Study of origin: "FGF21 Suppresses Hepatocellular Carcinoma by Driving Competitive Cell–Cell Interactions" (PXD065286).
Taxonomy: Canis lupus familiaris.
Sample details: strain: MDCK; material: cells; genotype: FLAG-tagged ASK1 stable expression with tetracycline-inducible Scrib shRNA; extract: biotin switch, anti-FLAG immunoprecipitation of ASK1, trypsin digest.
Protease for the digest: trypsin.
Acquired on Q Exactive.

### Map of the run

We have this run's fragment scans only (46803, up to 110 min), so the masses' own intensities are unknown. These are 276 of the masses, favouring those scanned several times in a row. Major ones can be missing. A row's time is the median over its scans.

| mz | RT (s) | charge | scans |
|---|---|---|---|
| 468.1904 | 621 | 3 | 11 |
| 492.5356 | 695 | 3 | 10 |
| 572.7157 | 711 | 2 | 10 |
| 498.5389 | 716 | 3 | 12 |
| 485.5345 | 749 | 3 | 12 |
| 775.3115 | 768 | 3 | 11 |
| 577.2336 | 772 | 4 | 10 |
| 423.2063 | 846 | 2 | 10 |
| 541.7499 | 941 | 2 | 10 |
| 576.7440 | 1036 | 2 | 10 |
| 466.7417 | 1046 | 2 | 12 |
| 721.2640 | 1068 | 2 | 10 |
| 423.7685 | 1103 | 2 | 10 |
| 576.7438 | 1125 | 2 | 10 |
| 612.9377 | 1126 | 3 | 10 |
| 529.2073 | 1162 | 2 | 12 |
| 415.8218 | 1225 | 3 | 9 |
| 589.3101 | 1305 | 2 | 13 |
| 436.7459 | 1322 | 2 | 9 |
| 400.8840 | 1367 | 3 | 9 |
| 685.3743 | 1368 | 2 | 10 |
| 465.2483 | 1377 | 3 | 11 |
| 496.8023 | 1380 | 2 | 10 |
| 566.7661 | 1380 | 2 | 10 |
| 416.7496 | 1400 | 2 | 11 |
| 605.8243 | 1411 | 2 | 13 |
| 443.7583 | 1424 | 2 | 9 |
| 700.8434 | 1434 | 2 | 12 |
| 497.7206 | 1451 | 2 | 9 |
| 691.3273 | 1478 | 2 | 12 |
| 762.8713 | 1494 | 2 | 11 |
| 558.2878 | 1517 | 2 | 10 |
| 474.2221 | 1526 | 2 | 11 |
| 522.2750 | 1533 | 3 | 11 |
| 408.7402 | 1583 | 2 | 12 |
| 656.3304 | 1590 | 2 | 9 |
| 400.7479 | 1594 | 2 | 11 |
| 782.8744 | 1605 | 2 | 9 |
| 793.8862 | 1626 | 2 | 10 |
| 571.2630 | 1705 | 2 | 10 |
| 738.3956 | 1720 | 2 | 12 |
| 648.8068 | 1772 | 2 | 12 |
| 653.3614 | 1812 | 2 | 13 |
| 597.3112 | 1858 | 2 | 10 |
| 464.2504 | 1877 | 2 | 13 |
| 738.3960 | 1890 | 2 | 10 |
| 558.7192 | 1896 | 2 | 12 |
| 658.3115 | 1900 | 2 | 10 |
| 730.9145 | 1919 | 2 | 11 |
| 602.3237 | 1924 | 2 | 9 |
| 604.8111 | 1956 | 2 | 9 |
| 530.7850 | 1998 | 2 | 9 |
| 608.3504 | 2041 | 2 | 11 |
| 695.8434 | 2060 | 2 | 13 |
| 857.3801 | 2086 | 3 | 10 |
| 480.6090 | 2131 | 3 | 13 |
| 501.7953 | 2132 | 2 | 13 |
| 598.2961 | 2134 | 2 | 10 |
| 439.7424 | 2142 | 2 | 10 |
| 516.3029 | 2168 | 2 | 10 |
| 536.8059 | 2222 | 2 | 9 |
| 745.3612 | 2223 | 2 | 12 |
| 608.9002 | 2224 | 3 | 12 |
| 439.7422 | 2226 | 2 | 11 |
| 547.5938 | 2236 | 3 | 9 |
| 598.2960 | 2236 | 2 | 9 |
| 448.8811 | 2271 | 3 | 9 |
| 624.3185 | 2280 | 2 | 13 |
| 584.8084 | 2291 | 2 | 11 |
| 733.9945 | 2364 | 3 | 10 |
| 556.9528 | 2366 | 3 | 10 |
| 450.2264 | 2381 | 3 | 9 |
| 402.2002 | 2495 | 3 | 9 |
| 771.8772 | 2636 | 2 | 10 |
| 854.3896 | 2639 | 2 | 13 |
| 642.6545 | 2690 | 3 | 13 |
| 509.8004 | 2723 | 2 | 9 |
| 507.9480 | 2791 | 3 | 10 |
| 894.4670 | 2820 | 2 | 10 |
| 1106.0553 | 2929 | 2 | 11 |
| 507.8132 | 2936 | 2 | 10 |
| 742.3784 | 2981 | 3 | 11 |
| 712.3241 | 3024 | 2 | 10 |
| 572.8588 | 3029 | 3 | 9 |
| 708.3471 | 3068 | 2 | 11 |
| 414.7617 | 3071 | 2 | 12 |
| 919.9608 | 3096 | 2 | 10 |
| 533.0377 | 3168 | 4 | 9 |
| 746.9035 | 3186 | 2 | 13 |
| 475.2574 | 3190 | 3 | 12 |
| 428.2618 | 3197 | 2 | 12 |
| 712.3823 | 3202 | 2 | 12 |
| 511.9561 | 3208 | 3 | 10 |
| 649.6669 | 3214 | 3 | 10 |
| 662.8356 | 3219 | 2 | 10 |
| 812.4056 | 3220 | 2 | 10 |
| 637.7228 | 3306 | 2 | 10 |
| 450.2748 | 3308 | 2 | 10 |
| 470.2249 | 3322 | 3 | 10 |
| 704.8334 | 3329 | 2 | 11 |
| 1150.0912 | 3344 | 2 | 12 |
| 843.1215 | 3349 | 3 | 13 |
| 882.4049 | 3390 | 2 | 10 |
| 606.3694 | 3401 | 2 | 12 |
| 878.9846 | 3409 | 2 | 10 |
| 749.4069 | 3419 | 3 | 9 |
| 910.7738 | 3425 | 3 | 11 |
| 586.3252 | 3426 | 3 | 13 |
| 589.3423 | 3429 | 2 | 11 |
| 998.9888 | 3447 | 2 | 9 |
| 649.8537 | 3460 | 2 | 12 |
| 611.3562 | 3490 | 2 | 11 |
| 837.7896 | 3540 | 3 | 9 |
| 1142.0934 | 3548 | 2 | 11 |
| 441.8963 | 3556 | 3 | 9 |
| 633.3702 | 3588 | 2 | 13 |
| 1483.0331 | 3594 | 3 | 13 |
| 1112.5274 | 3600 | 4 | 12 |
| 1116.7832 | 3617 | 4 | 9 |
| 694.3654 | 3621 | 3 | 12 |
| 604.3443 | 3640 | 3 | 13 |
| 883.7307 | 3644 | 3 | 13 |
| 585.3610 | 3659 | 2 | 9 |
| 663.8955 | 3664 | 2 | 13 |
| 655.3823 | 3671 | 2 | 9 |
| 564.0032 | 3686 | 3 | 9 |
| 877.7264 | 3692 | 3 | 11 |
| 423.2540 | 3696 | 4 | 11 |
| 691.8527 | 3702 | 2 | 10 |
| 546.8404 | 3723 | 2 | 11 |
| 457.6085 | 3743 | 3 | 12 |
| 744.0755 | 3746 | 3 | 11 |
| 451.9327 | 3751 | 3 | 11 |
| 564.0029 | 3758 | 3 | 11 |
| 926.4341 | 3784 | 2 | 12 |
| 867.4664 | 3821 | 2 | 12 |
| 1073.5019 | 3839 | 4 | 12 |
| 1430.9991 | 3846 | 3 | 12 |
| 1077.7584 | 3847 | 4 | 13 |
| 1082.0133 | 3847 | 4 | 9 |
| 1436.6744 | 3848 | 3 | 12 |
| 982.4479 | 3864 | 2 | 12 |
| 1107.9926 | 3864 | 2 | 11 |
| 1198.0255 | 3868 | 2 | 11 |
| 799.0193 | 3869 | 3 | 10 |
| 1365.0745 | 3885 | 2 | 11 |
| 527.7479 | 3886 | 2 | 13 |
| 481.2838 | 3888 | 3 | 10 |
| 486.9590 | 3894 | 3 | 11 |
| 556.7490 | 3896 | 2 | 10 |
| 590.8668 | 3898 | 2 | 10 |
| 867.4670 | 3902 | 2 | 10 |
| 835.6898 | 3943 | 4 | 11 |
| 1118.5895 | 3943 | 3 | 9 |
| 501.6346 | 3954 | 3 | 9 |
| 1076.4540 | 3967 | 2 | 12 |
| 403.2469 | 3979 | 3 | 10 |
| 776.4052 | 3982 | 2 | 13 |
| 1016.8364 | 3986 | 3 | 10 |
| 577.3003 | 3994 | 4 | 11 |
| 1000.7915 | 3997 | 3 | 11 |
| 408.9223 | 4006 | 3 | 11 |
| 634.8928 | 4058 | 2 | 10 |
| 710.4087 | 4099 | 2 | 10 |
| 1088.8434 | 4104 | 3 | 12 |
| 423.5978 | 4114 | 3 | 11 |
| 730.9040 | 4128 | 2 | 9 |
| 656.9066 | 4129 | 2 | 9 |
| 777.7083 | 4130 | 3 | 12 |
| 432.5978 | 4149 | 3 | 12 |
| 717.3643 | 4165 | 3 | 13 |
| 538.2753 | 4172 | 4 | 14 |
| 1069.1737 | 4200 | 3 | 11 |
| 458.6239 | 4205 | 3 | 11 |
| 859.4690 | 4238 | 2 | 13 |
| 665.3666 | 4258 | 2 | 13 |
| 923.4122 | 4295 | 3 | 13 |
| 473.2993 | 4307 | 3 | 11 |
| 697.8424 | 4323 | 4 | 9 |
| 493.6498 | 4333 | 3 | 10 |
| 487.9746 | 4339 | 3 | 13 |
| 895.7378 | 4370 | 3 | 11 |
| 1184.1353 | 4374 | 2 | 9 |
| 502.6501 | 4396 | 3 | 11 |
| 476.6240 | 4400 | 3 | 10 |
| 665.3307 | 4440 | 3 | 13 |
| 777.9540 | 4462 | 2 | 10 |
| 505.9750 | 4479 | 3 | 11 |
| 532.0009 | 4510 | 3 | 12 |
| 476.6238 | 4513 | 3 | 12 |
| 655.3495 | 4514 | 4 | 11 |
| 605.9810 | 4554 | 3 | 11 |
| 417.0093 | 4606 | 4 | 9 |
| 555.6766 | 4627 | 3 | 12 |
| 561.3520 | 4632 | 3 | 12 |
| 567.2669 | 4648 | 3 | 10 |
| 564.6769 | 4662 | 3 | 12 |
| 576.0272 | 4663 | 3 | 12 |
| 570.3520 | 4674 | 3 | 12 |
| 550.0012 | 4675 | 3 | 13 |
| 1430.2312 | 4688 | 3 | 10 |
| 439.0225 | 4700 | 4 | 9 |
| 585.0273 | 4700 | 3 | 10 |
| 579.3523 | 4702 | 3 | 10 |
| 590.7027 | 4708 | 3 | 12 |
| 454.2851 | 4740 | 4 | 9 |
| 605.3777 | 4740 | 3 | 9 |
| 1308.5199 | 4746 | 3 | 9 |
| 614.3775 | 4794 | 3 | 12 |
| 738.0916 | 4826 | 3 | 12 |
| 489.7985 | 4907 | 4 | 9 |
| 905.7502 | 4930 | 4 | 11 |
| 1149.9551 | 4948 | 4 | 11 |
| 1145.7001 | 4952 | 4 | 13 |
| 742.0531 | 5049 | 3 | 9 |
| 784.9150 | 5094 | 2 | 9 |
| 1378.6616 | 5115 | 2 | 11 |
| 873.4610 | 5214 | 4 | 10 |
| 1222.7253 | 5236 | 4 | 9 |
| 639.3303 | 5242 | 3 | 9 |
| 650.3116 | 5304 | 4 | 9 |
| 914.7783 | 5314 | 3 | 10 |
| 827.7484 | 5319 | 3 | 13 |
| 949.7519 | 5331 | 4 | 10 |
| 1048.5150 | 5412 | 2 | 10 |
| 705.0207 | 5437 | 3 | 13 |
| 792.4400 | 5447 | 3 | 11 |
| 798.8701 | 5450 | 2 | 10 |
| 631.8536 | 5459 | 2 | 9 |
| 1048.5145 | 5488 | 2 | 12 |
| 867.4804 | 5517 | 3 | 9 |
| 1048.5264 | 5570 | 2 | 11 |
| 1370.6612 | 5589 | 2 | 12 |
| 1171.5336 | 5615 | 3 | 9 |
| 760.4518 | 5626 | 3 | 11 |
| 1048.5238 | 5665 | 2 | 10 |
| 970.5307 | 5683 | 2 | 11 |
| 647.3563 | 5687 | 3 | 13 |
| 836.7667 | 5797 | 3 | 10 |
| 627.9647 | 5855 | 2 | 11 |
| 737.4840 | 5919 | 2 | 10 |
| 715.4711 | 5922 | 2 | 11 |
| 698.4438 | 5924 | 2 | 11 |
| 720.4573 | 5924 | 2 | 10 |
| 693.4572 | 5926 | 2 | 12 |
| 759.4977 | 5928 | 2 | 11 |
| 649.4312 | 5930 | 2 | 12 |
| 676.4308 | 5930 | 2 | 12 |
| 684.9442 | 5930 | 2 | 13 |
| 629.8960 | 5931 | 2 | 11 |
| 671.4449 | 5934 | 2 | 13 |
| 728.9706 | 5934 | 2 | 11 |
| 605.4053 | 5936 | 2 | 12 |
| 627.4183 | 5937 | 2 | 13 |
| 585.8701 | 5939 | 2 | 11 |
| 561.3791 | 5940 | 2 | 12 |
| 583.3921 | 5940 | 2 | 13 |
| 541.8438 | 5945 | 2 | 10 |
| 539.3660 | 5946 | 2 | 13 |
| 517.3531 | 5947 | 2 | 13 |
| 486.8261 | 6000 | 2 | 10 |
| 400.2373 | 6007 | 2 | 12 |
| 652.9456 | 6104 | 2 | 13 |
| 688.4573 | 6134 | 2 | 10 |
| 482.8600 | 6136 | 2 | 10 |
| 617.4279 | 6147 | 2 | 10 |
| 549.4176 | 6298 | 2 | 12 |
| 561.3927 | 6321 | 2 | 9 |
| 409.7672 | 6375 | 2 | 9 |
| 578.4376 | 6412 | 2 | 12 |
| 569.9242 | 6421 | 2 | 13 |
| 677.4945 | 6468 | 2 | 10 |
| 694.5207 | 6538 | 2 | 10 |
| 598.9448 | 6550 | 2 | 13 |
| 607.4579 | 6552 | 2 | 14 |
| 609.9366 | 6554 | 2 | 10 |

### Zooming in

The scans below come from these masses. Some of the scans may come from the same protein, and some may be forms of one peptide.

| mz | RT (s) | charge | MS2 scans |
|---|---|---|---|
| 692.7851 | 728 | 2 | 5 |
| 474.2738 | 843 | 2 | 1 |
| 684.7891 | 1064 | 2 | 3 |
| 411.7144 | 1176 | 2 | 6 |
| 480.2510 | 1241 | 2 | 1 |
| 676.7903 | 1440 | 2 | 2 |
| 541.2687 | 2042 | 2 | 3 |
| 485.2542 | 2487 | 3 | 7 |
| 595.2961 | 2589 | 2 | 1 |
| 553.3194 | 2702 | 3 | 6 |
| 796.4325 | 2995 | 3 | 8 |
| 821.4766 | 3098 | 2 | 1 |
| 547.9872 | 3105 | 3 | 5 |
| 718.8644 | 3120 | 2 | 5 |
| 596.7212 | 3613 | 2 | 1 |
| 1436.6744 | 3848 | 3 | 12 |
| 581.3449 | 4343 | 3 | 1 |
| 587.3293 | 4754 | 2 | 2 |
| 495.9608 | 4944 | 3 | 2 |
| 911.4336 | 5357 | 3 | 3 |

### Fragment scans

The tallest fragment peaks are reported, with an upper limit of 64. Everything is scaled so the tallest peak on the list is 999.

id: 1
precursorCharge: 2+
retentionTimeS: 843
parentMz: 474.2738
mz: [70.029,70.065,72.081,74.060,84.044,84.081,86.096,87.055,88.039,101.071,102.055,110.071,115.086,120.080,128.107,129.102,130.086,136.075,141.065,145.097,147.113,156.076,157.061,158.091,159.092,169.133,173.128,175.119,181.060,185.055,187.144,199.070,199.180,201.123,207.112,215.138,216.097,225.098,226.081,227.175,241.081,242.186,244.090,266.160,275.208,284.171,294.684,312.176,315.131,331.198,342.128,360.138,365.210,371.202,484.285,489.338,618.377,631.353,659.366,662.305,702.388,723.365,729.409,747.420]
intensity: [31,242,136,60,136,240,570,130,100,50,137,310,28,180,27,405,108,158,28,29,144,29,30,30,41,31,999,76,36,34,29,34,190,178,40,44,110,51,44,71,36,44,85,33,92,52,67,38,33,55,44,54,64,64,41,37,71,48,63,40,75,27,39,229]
Fragment ions: 173.128: a2, 86.096: imm L/I, 129.102: y1-H2O, 84.081: imm K-NH3, 747.420: y6, 201.123: b2, 147.113: y1, 102.055: imm E, 84.044: imm E-H2O, 130.086: y1-NH3, 275.208: y2, 618.377: y5, 365.210: y6-H2O 2+, 74.060: imm T, 360.138: internal EET, 342.128: internal EET-H2O, 729.409: y6-H2O, 489.338: y4
Ranked matches:
1. SLEETLKK (98%)

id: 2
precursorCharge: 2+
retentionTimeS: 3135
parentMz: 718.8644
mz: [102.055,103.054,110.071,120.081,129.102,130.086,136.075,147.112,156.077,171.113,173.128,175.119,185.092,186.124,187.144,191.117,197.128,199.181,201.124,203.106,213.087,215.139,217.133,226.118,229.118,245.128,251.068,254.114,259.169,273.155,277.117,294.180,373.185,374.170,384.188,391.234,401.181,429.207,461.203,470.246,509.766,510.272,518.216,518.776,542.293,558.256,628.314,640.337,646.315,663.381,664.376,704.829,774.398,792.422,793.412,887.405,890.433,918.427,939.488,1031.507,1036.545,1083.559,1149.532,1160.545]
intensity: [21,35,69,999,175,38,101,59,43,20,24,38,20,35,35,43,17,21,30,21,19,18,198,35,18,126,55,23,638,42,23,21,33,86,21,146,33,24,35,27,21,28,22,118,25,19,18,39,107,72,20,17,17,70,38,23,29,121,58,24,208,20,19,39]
Fragment ions: 120.081: imm F, 1036.545: y9, 217.133: internal FP-CO, 129.102: y1-H2O, 391.234: y3, 245.128: internal FP, 518.776: y9 2+, 646.315: internal PFESGK, 374.170: internal PFE, 663.381: y6, 792.422: y7, 147.112: y1, 939.488: y8, 273.155: internal SGK, 130.086: y1-NH3, 186.124: internal GK, 226.118: a3, 461.203: internal PFES, 373.185: a4, 401.181: b4, 470.246: y8 2+, 254.114: b3, 277.117: internal FE, 509.766: y9-H2O 2+, 294.180: y2, 102.055: imm E
Ranked matches:
1. [Gln->pyro-Glu]-QAAFPFESGKPFK (99%)

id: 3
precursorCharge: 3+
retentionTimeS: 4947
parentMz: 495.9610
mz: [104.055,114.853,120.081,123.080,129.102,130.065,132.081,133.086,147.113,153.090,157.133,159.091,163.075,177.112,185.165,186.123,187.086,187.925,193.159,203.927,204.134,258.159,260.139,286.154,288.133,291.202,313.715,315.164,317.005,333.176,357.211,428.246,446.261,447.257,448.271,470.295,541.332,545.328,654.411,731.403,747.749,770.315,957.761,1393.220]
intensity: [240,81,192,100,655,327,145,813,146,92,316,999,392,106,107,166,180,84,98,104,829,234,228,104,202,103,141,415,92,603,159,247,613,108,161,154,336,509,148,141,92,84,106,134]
Fragment ions: 159.091: imm W, 204.134: y2, 129.102: y1-H2O, 446.261: y4, 333.176: y3, 545.328: y5, 315.164: y3-H2O, 541.332: b5, 157.133: a2, 428.246: b4, 258.159: internal WV-CO, 260.139: internal TW-CO, 288.133: internal TW, 186.123: y2-H2O, 357.211: internal LKD, 470.295: internal LKDL, 654.411: b6, 147.113: y1, 731.403: y6, 286.154: internal WV
Ranked matches:
1. ALKDLLTWVIEGK (99%)

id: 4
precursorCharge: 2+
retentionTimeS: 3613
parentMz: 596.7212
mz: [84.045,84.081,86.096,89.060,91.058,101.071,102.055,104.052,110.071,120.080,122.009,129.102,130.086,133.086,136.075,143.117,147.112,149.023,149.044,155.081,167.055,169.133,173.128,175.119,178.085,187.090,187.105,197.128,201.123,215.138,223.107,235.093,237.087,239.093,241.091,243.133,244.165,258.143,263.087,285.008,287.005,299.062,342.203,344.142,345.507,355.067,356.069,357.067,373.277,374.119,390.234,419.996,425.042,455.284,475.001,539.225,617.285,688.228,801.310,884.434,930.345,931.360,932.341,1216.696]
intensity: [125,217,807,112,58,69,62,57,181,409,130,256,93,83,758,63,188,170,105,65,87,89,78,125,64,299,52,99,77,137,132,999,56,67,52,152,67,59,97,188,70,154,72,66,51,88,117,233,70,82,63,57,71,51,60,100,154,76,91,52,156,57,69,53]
Fragment ions: 235.093: a2, 86.096: imm L/I, 129.102: y1-H2O, 84.081: imm K-NH3, 147.112: y1, 930.345: y8, 122.009: a1, 84.045: imm E-H2O, 539.225: y5, 263.087: b2, 130.086: y1-NH3, 801.310: y7, 374.119: b3-H2O, 688.228: y6, 390.234: y4, 102.055: imm E
Ranked matches:
1. C[+45.9877]IELC[+45.9877]C[+45.9877]GSVK (90%)

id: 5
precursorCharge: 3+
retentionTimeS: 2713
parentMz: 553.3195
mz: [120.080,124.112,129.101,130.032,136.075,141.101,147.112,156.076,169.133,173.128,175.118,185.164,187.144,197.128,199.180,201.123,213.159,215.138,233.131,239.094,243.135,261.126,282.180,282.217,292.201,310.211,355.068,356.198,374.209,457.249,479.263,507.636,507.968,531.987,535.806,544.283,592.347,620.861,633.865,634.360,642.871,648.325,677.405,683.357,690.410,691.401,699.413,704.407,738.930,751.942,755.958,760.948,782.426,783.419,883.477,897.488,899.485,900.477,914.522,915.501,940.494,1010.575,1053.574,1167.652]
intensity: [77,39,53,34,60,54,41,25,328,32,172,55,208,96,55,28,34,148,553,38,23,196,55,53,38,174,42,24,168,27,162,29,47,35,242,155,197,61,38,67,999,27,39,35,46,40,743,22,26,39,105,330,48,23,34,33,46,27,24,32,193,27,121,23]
Fragment ions: 642.871: y12 2+, 699.413: y13 2+, 233.131: a2, 535.806: y10 2+, 187.144: internal IT-CO, 592.347: y11 2+, 261.126: b2, 940.494: y9-NH3, 310.211: b3-CH4SO, 175.118: y1, 374.209: b3, 479.263: y9 2+, 544.283: y5, 215.138: internal IT, 1053.574: y10-NH3, 755.958: y14 2+, 197.128: b2-CH4SO, 634.360: y12-NH3 2+, 782.426: y7-NH3, 690.410: y13-H2O 2+, 633.865: y12-H2O 2+, 683.357: y6-NH3, 531.987: precursor-CH4SO 3+, 883.477: y8-NH3, 173.128: internal TV-CO, 201.123: internal TV, 457.249: b4-H2O, 356.198: b3-H2O
Ranked matches:
1. M[Oxidation]LITILGTVRPSANR (99%)

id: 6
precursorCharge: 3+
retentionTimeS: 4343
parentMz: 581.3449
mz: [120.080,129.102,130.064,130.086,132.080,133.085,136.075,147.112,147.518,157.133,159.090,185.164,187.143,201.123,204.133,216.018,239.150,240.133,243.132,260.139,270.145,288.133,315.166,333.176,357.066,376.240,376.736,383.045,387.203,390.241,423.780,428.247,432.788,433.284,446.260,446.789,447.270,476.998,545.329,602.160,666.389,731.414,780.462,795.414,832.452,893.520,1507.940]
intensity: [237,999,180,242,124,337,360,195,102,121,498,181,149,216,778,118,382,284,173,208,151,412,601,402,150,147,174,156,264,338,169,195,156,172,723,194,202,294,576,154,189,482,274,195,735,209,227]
Relative to scan 3, the neutral mass is about 256.15 Da heavier. Shared peaks include scan 3's y1, y2, y3, y4 and y5.
Fragment ions: 129.102: y1-H2O, 204.133: y2, 832.452: y7, 446.260: y4, 315.166: y3-H2O, 545.329: y5, 159.090: imm W, 288.133: internal TW, 333.176: y3, 239.150: b2-H2O, 390.241: b7-H2O 2+, 240.133: b2-NH3, 780.462: b7-NH3, 387.203: internal TWV, 130.086: y1-NH3, 120.080: b2-H2O 2+, 260.139: internal TW-CO, 147.112: y1, 428.247: y4-H2O, 666.389: b6-H2O, 243.132: internal IE
Ranked matches:
1. QKALKDLLTWVIEGK (99%)

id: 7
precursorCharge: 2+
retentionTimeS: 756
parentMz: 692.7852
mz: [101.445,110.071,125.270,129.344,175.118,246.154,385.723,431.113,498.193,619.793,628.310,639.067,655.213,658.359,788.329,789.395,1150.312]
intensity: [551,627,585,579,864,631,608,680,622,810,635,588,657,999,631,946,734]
Fragment ions: 658.359: y6, 789.395: y7, 175.118: y1, 246.154: y2
Ranked matches:
1. EGDM[Oxidation]M[Oxidation]MGQQVAR (85%)
2. none of these (15%)

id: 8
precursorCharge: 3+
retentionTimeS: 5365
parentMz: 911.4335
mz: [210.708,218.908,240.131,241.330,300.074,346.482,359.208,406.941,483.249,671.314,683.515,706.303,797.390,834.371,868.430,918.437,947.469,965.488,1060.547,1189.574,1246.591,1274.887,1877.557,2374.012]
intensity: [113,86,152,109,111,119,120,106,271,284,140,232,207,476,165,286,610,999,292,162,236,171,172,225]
Fragment ions: 965.488: y9, 947.469: b7, 834.371: b6, 1060.547: b8, 671.314: b5, 483.249: y9 2+, 1246.591: b10, 797.390: y7, 868.430: y8, 1189.574: b9, 240.131: internal PAA
Ranked matches:
1. IQYHEYIIEGFENMPAAFMGMLK (90%)

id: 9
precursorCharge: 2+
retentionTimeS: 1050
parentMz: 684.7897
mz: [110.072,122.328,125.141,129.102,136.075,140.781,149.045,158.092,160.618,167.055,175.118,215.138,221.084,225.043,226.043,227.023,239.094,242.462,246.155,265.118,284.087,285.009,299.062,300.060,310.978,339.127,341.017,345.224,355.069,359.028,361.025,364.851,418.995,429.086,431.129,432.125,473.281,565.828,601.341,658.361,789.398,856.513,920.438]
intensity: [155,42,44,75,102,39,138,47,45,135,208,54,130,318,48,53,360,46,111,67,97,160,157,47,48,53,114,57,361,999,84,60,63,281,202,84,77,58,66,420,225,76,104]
Relative to scan 7, the neutral mass is about 15.99 Da lighter. Recurring here: that scan's y1, y2, y6 and y7.
Fragment ions: 658.361: y6, 789.398: y7, 175.118: y1, 246.155: y2, 920.438: y8, 284.087: b3-H2O, 473.281: y4, 601.341: y5, 345.224: y3, 158.092: y1-NH3
Ranked matches:
1. EGDM[Oxidation]MMGQQVAR (98%)

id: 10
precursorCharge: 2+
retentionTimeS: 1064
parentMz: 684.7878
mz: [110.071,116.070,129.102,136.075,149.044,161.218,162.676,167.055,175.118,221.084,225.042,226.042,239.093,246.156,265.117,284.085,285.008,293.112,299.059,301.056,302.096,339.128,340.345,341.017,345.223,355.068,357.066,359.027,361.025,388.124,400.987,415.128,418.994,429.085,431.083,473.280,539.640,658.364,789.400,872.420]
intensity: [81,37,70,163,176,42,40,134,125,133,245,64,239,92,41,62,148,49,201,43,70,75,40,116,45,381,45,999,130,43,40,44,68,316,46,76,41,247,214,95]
The same precursor as scan 9 and at about the same time. A modification may sit on another residue here, which would move the fragments between the two sites. Shared peaks include scan 9's y1, y2, y3, y4, y6 and y7.
Fragment ions: 658.364: y6, 789.400: y7, 175.118: y1, 246.156: y2, 473.280: y4, 302.096: b3, 284.085: b3-H2O, 345.223: y3, 415.128: b4-H2O
Ranked matches:
1. EGDMM[Oxidation]MGQQVAR (95%)

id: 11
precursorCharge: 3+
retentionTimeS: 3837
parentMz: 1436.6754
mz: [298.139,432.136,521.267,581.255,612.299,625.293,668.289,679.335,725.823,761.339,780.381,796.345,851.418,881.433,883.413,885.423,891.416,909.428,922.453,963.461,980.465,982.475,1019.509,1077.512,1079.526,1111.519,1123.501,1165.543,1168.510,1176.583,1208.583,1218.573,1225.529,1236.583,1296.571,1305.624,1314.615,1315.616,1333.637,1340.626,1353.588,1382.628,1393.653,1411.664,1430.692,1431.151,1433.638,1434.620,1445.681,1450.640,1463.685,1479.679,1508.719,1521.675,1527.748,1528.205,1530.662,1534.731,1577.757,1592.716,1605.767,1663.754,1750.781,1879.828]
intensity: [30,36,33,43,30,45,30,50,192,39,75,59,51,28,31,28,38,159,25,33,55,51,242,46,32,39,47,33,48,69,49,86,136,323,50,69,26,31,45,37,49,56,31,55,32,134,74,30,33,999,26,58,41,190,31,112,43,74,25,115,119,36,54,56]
Fragment ions: none made
Ranked matches: no reliable match

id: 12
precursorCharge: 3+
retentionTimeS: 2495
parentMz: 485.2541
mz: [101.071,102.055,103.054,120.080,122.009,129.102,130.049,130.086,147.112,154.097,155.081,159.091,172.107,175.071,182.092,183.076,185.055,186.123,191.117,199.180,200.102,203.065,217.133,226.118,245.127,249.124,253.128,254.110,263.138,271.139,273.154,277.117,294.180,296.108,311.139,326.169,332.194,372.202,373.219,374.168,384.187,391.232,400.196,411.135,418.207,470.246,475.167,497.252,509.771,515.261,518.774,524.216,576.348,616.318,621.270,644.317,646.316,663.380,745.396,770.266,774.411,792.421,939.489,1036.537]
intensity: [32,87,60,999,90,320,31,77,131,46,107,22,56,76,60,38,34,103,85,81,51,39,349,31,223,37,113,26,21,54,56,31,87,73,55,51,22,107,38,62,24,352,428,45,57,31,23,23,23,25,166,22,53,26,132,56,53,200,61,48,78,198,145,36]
Against scan 2, the neutral mass is about 17.03 Da heavier. Recurring here: scan 2's y2, y3, y6, y7, y8, y8 2+, y9 and y9 2+. Shifted by that mass: that scan's b3 to 271.139, b4 to 418.207.
Fragment ions: 120.080: imm F, 400.196: b4-H2O, 391.232: y3, 217.133: internal FP-CO, 129.102: y1-H2O, 245.127: internal FP, 663.380: y6, 792.421: y7, 518.774: y9 2+, 939.489: y8, 147.112: y1, 253.128: b3-H2O, 186.123: internal GK, 102.055: imm E, 294.180: y2, 774.411: y7-H2O, 130.086: y1-NH3, 374.168: internal PFE, 182.092: b2-H2O, 418.207: b4, 172.107: a2, 644.317: b6-H2O, 273.154: internal SGK, 271.139: b3, 646.316: internal PFESGK, 576.348: y5, 200.102: b2, 373.219: y3-H2O, 183.076: b2-NH3, 249.124: internal FE-CO, 1036.537: y9, 101.071: a1, 470.246: y8 2+, 277.117: internal FE, 254.110: b3-NH3, 515.261: b5, 509.771: y9-H2O 2+, 497.252: b5-H2O, 332.194: y6 2+
Ranked matches:
1. QAAFPFESGKPFK (99%)

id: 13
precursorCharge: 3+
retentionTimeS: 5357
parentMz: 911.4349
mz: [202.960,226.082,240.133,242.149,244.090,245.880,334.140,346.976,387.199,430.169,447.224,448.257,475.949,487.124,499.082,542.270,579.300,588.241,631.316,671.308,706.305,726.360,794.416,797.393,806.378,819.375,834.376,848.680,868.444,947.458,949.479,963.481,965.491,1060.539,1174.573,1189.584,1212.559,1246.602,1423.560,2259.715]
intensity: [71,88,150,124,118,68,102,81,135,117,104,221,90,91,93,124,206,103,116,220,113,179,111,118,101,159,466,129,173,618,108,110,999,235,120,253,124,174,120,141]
The same precursor as scan 8 and at about the same time. The peaks in common include scan 8's b6, b7, b8, b9, b10, y7, y8 and y9.
Fragment ions: 965.491: y9, 947.458: b7, 834.376: b6, 1189.584: b9, 1060.539: b8, 448.257: y4, 671.308: b5, 579.300: y5, 726.360: y6, 1246.602: b10, 868.444: y8, 240.133: internal PAA, 387.199: b3-H2O, 242.149: b2, 542.270: b4, 797.393: y7, 244.090: internal EN, 430.169: internal YHE, 447.224: internal IEGF, 334.140: internal EGF, 806.378: a6, 226.082: internal EN-H2O
Ranked matches:
1. IQYHEYIIEGFENMPAAFMGMLK (99%)

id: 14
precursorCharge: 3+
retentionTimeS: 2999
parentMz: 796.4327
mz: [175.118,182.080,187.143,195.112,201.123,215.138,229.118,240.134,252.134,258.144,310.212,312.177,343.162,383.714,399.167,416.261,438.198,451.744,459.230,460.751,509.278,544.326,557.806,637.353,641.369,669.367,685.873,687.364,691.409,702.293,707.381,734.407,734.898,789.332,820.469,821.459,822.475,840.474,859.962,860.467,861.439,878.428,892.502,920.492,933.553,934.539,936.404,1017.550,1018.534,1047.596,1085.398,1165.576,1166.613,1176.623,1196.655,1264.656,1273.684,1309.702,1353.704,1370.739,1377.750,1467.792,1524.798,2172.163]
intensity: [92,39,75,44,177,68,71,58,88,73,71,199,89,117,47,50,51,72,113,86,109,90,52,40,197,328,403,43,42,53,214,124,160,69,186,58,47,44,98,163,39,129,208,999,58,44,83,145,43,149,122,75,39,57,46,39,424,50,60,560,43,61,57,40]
Fragment ions: 920.492: b9, 1370.739: y11, 1273.684: y10, 685.873: y11 2+, 669.367: b6, 707.381: y5, 892.502: a9, 641.369: a6, 820.469: y6, 860.467: y15 2+ 13C, 1047.596: y8, 1017.550: b10, 734.407: y12 2+, 383.714: b7 2+, 459.230: b4, 509.278: b10 2+, 859.962: y15 2+, 175.118: y1, 544.326: y4, 252.134: internal PPG, 460.751: b9 2+, 451.744: b9-H2O 2+, 1467.792: y12, 1353.704: y11-NH3, 933.553: y7, 1524.798: y13, 1176.623: y9, 557.806: b11 2+, 438.198: internal PPEN, 416.261: y3, 195.112: internal PP, 637.353: y10 2+
Ranked matches:
1. NSTRPLPPGPPPENIIYQQLR (99%)

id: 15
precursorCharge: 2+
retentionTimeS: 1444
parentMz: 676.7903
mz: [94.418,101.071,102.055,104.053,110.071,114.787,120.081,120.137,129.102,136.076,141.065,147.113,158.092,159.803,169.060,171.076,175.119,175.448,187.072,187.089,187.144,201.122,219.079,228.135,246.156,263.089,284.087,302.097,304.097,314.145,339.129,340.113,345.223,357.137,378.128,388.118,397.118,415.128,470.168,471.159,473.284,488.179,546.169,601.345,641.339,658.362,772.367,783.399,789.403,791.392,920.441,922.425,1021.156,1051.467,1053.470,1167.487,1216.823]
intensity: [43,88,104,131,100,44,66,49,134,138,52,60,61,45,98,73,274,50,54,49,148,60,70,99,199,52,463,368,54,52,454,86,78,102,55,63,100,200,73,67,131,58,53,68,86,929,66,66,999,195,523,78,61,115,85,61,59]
Against scan 10, the neutral mass is about 15.99 Da lighter. Shared peaks include that scan's b3, y1, y2, y3, y4, y6 and y7.
Fragment ions: 789.403: y7, 658.362: y6, 920.441: y8, 284.087: b3-H2O, 302.097: b3, 175.119: y1, 415.128: b4-H2O, 246.156: y2, 473.284: y4, 104.053: imm M, 102.055: a1, 228.135: internal QV, 169.060: b2-H2O, 101.071: imm Q, 641.339: y6-NH3, 345.223: y3, 601.345: y5, 772.367: y7-NH3, 158.092: y1-NH3, 304.097: internal GDM, 187.072: b2, 546.169: b5-H2O, 263.089: internal MM, 314.145: internal GQQ
Ranked matches:
1. EGDMMMGQQVAR (99%)

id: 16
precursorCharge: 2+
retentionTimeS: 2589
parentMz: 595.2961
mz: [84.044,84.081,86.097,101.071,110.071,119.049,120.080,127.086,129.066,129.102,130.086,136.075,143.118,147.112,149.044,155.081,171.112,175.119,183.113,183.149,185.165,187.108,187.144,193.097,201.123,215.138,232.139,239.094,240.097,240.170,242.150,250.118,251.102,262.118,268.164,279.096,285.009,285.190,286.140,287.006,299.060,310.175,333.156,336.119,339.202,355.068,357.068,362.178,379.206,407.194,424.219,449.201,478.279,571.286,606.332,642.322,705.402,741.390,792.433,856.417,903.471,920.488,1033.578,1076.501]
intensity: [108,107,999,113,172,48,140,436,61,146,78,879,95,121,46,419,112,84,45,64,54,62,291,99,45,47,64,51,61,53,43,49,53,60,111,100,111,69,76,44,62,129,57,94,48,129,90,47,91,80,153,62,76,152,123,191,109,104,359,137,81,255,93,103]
Fragment ions: 86.097: imm L/I, 136.075: imm Y, 642.322: y5, 424.219: y3, 571.286: y4, 129.102: y1-H2O, 120.080: imm F, 856.417: y7, 310.175: y2, 147.112: y1, 171.112: b2, 84.081: imm K-NH3, 741.390: y6, 1076.501: y9, 279.096: internal YD, 143.118: a2, 336.119: internal GYD, 407.194: y3-NH3, 130.086: y1-NH3, 286.140: internal DVA, 449.201: b4, 262.118: internal FN, 333.156: internal AFN, 251.102: internal YD-CO
Ranked matches:
1. LGYDVAFNYK (99%)
Probably mixed in: GPLQSVQVFGR/2 at m/z 594.33, with 155.081: b2, 175.119: y1, 232.139: y2, 268.164: b3, 379.206: y3, 478.279: y4, 606.332: y5, 705.402: y6, 792.433: y7, 920.488: y8, 1033.578: y9

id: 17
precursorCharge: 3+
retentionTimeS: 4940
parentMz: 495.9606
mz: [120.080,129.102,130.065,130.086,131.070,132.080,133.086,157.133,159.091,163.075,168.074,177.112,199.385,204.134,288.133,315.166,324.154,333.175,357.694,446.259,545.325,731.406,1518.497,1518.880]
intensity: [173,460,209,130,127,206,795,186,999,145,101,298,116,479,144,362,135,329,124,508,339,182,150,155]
Same precursor as scan 3 and at about the same time. The peaks in common include scan 3's y2, y3, y4, y5 and y6.
Fragment ions: 159.091: imm W, 446.259: y4, 204.134: y2, 129.102: y1-H2O, 315.166: y3-H2O, 545.325: y5, 333.175: y3, 157.133: a2, 731.406: y6, 288.133: internal TW, 130.086: y1-NH3, 357.694: y6-NH3 2+
Ranked matches:
1. ALKDLLTWVIEGK (90%)

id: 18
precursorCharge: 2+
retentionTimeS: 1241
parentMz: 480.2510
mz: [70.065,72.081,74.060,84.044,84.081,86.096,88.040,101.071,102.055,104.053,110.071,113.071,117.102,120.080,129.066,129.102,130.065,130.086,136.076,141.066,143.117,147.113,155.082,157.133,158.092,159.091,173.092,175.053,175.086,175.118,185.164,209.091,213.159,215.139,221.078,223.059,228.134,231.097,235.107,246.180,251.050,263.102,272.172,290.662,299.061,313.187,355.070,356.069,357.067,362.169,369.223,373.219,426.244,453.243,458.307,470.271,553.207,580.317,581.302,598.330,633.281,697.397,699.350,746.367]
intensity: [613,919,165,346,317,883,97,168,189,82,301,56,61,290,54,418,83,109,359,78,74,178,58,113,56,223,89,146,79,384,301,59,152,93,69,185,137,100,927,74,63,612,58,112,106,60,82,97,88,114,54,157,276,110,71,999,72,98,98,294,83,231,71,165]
Fragment ions: none made
Ranked matches: no peptide assigned

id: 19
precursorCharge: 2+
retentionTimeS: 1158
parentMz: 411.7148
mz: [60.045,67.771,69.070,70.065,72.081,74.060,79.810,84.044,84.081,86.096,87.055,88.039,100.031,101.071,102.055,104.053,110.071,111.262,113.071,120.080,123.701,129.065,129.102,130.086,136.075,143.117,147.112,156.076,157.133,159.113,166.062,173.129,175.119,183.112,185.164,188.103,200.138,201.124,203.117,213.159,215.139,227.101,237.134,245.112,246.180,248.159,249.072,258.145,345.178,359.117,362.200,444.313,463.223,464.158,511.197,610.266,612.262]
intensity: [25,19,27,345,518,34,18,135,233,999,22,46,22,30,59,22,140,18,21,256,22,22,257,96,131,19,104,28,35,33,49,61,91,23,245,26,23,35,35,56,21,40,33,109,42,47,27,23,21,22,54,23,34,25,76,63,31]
Fragment ions: 86.096: imm L/I, 72.081: imm V, 129.102: y1-H2O, 185.164: a2, 84.081: imm K-NH3, 147.112: y1, 130.086: y1-NH3, 511.197: y4, 610.266: y5, 213.159: b2, 362.200: y3, 248.159: y2, 74.060: imm T, 249.072: internal VC[+45.9877], 464.158: internal VC[+45.9877]NT, 87.055: imm N, 345.178: y3-NH3
Ranked matches:
1. VIVC[+45.9877]NTK (90%)

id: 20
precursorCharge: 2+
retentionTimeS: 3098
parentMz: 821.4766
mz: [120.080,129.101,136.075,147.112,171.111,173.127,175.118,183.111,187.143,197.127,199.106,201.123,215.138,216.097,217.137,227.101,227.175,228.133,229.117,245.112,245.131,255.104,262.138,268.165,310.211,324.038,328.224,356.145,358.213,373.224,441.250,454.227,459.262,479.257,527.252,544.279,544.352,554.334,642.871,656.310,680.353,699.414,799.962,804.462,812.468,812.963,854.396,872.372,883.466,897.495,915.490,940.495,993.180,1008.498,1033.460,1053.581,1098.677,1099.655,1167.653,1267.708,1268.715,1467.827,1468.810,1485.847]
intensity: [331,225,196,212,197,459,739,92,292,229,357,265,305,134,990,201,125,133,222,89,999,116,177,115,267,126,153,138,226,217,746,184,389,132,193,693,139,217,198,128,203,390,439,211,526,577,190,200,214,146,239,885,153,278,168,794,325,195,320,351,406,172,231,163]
Against scan 5, the neutral mass is about 16.00 Da lighter. Recurring here: that scan's y1, y5, y9 2+, y12 2+ and y13 2+. Moved by the same mass: scan 5's b2 to 245.131, b3 to 358.213.
Fragment ions: 245.131: b2, 217.137: a2, 940.495: y9-NH3, 1053.581: y10-NH3, 441.250: b4-H2O, 175.118: y1, 544.279: y5, 812.963: precursor-NH3 2+, 812.468: precursor-H2O 2+, 173.127: internal TV-CO, 1268.715: y12-NH3 13C, 699.414: y13 2+, 459.262: b4, 1267.708: y12-NH3, 1098.677: b10, 215.138: internal IT, 187.143: internal IT-CO, 310.211: internal LIT-H2O, 201.123: internal TV, 197.127: internal IT-H2O, 358.213: b3, 554.334: b5-H2O, 883.466: y8-NH3, 642.871: y12 2+, 171.111: internal LG, 527.252: y5-NH3, 1467.827: b14, 328.224: internal LIT, 479.257: y9 2+, 227.175: internal LI, 183.111: internal TV-H2O
Ranked matches:
1. MLITILGTVRPSANR (90%)

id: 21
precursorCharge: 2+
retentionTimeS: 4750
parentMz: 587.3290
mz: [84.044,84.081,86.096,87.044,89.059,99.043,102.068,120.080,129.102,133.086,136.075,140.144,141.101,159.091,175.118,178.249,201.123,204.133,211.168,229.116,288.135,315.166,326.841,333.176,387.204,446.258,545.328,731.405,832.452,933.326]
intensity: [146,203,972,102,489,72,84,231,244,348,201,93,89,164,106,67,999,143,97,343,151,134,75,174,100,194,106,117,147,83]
Against scan 17, this peptide measures about 312.22 Da lighter. Shared peaks include that scan's y2, y3, y4, y5 and y6.
Fragment ions: 201.123: a2, 86.096: imm L/I, 229.116: b2, 129.102: y1-H2O, 84.081: imm K-NH3, 446.258: y4, 333.176: y3, 159.091: imm W, 288.135: internal TW, 832.452: y7, 84.044: imm E-H2O, 204.133: y2, 315.166: y3-H2O, 731.405: y6, 545.328: y5, 387.204: internal TWV
Ranked matches:
1. DLLTWVIEGK (99%)

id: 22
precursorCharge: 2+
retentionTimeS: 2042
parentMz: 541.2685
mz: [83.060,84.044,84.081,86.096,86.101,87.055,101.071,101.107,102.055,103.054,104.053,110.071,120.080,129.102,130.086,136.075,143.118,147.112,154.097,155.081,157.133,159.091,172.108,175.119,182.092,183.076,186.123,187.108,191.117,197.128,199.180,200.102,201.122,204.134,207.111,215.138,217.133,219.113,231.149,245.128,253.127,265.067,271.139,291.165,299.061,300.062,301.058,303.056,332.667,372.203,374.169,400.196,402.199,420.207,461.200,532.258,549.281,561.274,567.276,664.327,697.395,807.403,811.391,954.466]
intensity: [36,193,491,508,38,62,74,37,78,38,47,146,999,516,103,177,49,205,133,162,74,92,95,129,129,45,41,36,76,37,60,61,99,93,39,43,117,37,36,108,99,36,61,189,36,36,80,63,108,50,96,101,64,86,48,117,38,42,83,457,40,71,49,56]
Relative to scan 12, the neutral mass is about 372.22 Da lighter. Recurring here: scan 12's b2, b3 and y1. Moved by the same mass: scan 12's y5 to 204.134 (y2 here), y6 to 291.165 (y3 here), y7 to 420.207 (y4 here), y8 to 567.276 (y5 here), y9 to 664.327 (y6 here).
Fragment ions: 120.080: imm F, 129.102: y1-H2O, 84.081: imm K-NH3, 664.327: y6, 147.112: y1, 84.044: imm E-H2O, 291.165: y3, 182.092: b2-H2O, 217.133: internal FP-CO, 532.258: precursor-H2O 2+, 245.128: internal FP, 332.667: y6 2+, 130.086: y1-NH3, 400.196: b4-H2O, 253.127: b3-H2O, 374.169: internal PFE, 172.108: a2, 204.134: y2, 420.207: y4, 567.276: y5, 102.055: imm E, 191.117: internal AF-CO, 101.071: a1, 402.199: y4-H2O, 271.139: b3, 200.102: b2, 811.391: y7, 461.200: internal PFES, 183.076: b2-NH3, 186.123: y2-H2O, 219.113: internal AF, 101.107: imm K, 187.108: y2-NH3
Ranked matches:
1. QAAFPFESGK (99%)

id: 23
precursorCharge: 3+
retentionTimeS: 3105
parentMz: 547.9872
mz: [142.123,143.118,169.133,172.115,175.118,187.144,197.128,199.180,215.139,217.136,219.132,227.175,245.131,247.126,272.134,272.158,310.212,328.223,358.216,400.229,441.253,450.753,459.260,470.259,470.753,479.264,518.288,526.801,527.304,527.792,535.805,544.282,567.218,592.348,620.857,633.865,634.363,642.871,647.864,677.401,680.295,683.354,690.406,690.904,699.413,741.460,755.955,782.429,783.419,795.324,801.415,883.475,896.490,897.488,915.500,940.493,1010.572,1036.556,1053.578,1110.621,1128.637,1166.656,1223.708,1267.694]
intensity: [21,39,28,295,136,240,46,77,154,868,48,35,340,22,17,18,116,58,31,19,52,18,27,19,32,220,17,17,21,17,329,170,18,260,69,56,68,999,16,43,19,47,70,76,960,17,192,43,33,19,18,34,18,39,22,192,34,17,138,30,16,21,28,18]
Same neutral mass as scan 20, in a different charge state and at about the same time. The peaks in common include scan 20's b2, b3, b4, y1, y5, y9 2+, y12 2+ and y13 2+.
Fragment ions: 642.871: y12 2+, 699.413: y13 2+, 217.136: a2, 245.131: b2, 535.805: y10 2+, 592.348: y11 2+, 187.144: internal IT-CO, 479.264: y9 2+, 755.955: y14 2+, 940.493: y9-NH3, 544.282: y5, 215.139: internal IT, 1053.578: y10-NH3, 175.118: y1, 310.212: internal LIT-H2O, 199.180: internal LI-CO, 690.904: y13-NH3 2+, 690.406: y13-H2O 2+, 634.363: y12-NH3 2+, 328.223: internal LIT, 633.865: y12-H2O 2+, 441.253: b4-H2O, 683.354: y6-NH3, 197.128: internal IT-H2O, 782.429: y7-NH3, 677.401: b13 2+, 227.175: internal LI, 883.475: y8-NH3, 470.753: y9-NH3 2+, 358.216: b3, 459.260: b4, 527.304: y10-H2O 2+ 13C, 1166.656: y11-NH3, 470.259: y9-H2O 2+, 400.229: y7 2+, 272.158: internal LGT, 450.753: y8 2+, 272.134: y2-NH3, 526.801: y10-H2O 2+
Ranked matches:
1. MLITILGTVRPSANR (99%)

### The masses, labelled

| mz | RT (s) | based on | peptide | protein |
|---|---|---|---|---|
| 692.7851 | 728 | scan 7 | EGDM[Oxidation]M[Oxidation]MGQQVAR | PTGR1 |
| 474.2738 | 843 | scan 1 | SLEETLKK | PTGR1 |
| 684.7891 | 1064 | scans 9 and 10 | EGDM[Oxidation]MMGQQVAR | PTGR1 |
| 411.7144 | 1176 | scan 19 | VIVC[+45.9877]NTK | LGALS3 |
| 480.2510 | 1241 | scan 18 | no label | - |
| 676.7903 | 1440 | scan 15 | EGDMMMGQQVAR | PTGR1 |
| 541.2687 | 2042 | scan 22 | QAAFPFESGK | LGALS3 |
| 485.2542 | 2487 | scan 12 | QAAFPFESGKPFK | LGALS3 |
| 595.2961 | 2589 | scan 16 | LGYDVAFNYK | PTGR1 |
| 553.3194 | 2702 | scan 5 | M[Oxidation]LITILGTVRPSANR | LGALS3 |
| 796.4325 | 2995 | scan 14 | NSTRPLPPGPPPENIIYQQLR | PTGR1 |
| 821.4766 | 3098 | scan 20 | MLITILGTVRPSANR | LGALS3 |
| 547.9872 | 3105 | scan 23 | MLITILGTVRPSANR | LGALS3 |
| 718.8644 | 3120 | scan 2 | [Gln->pyro-Glu]-QAAFPFESGKPFK | LGALS3 |
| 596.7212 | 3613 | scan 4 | C[+45.9877]IELC[+45.9877]C[+45.9877]GSVK | ATP1A1 |
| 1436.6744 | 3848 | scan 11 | no label | - |
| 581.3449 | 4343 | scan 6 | QKALKDLLTWVIEGK | PTGR1 |
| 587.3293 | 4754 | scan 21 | DLLTWVIEGK | PTGR1 |
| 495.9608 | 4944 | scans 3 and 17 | ALKDLLTWVIEGK | PTGR1 |
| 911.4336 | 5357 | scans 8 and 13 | IQYHEYIIEGFENMPAAFMGMLK | PTGR1 |

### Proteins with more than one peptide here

- Scans 1, 3, 6, 7, 8, 9, 10, 13, 14, 15, 16, 17 and 21: 8 peptides of Prostaglandin reductase 1 (PTGR1, A0A8C0MR59). These scans cover residues 59-70, 185-194, 198-205, 246-266 and 281-318 of its 329 residues.
- Scans 2, 5, 12, 19, 20, 22 and 23: 4 peptides of Galectin-3 (LGALS3, P38486). These scans cover residues 176-190, 216-222 and 233-245 of its 296 residues.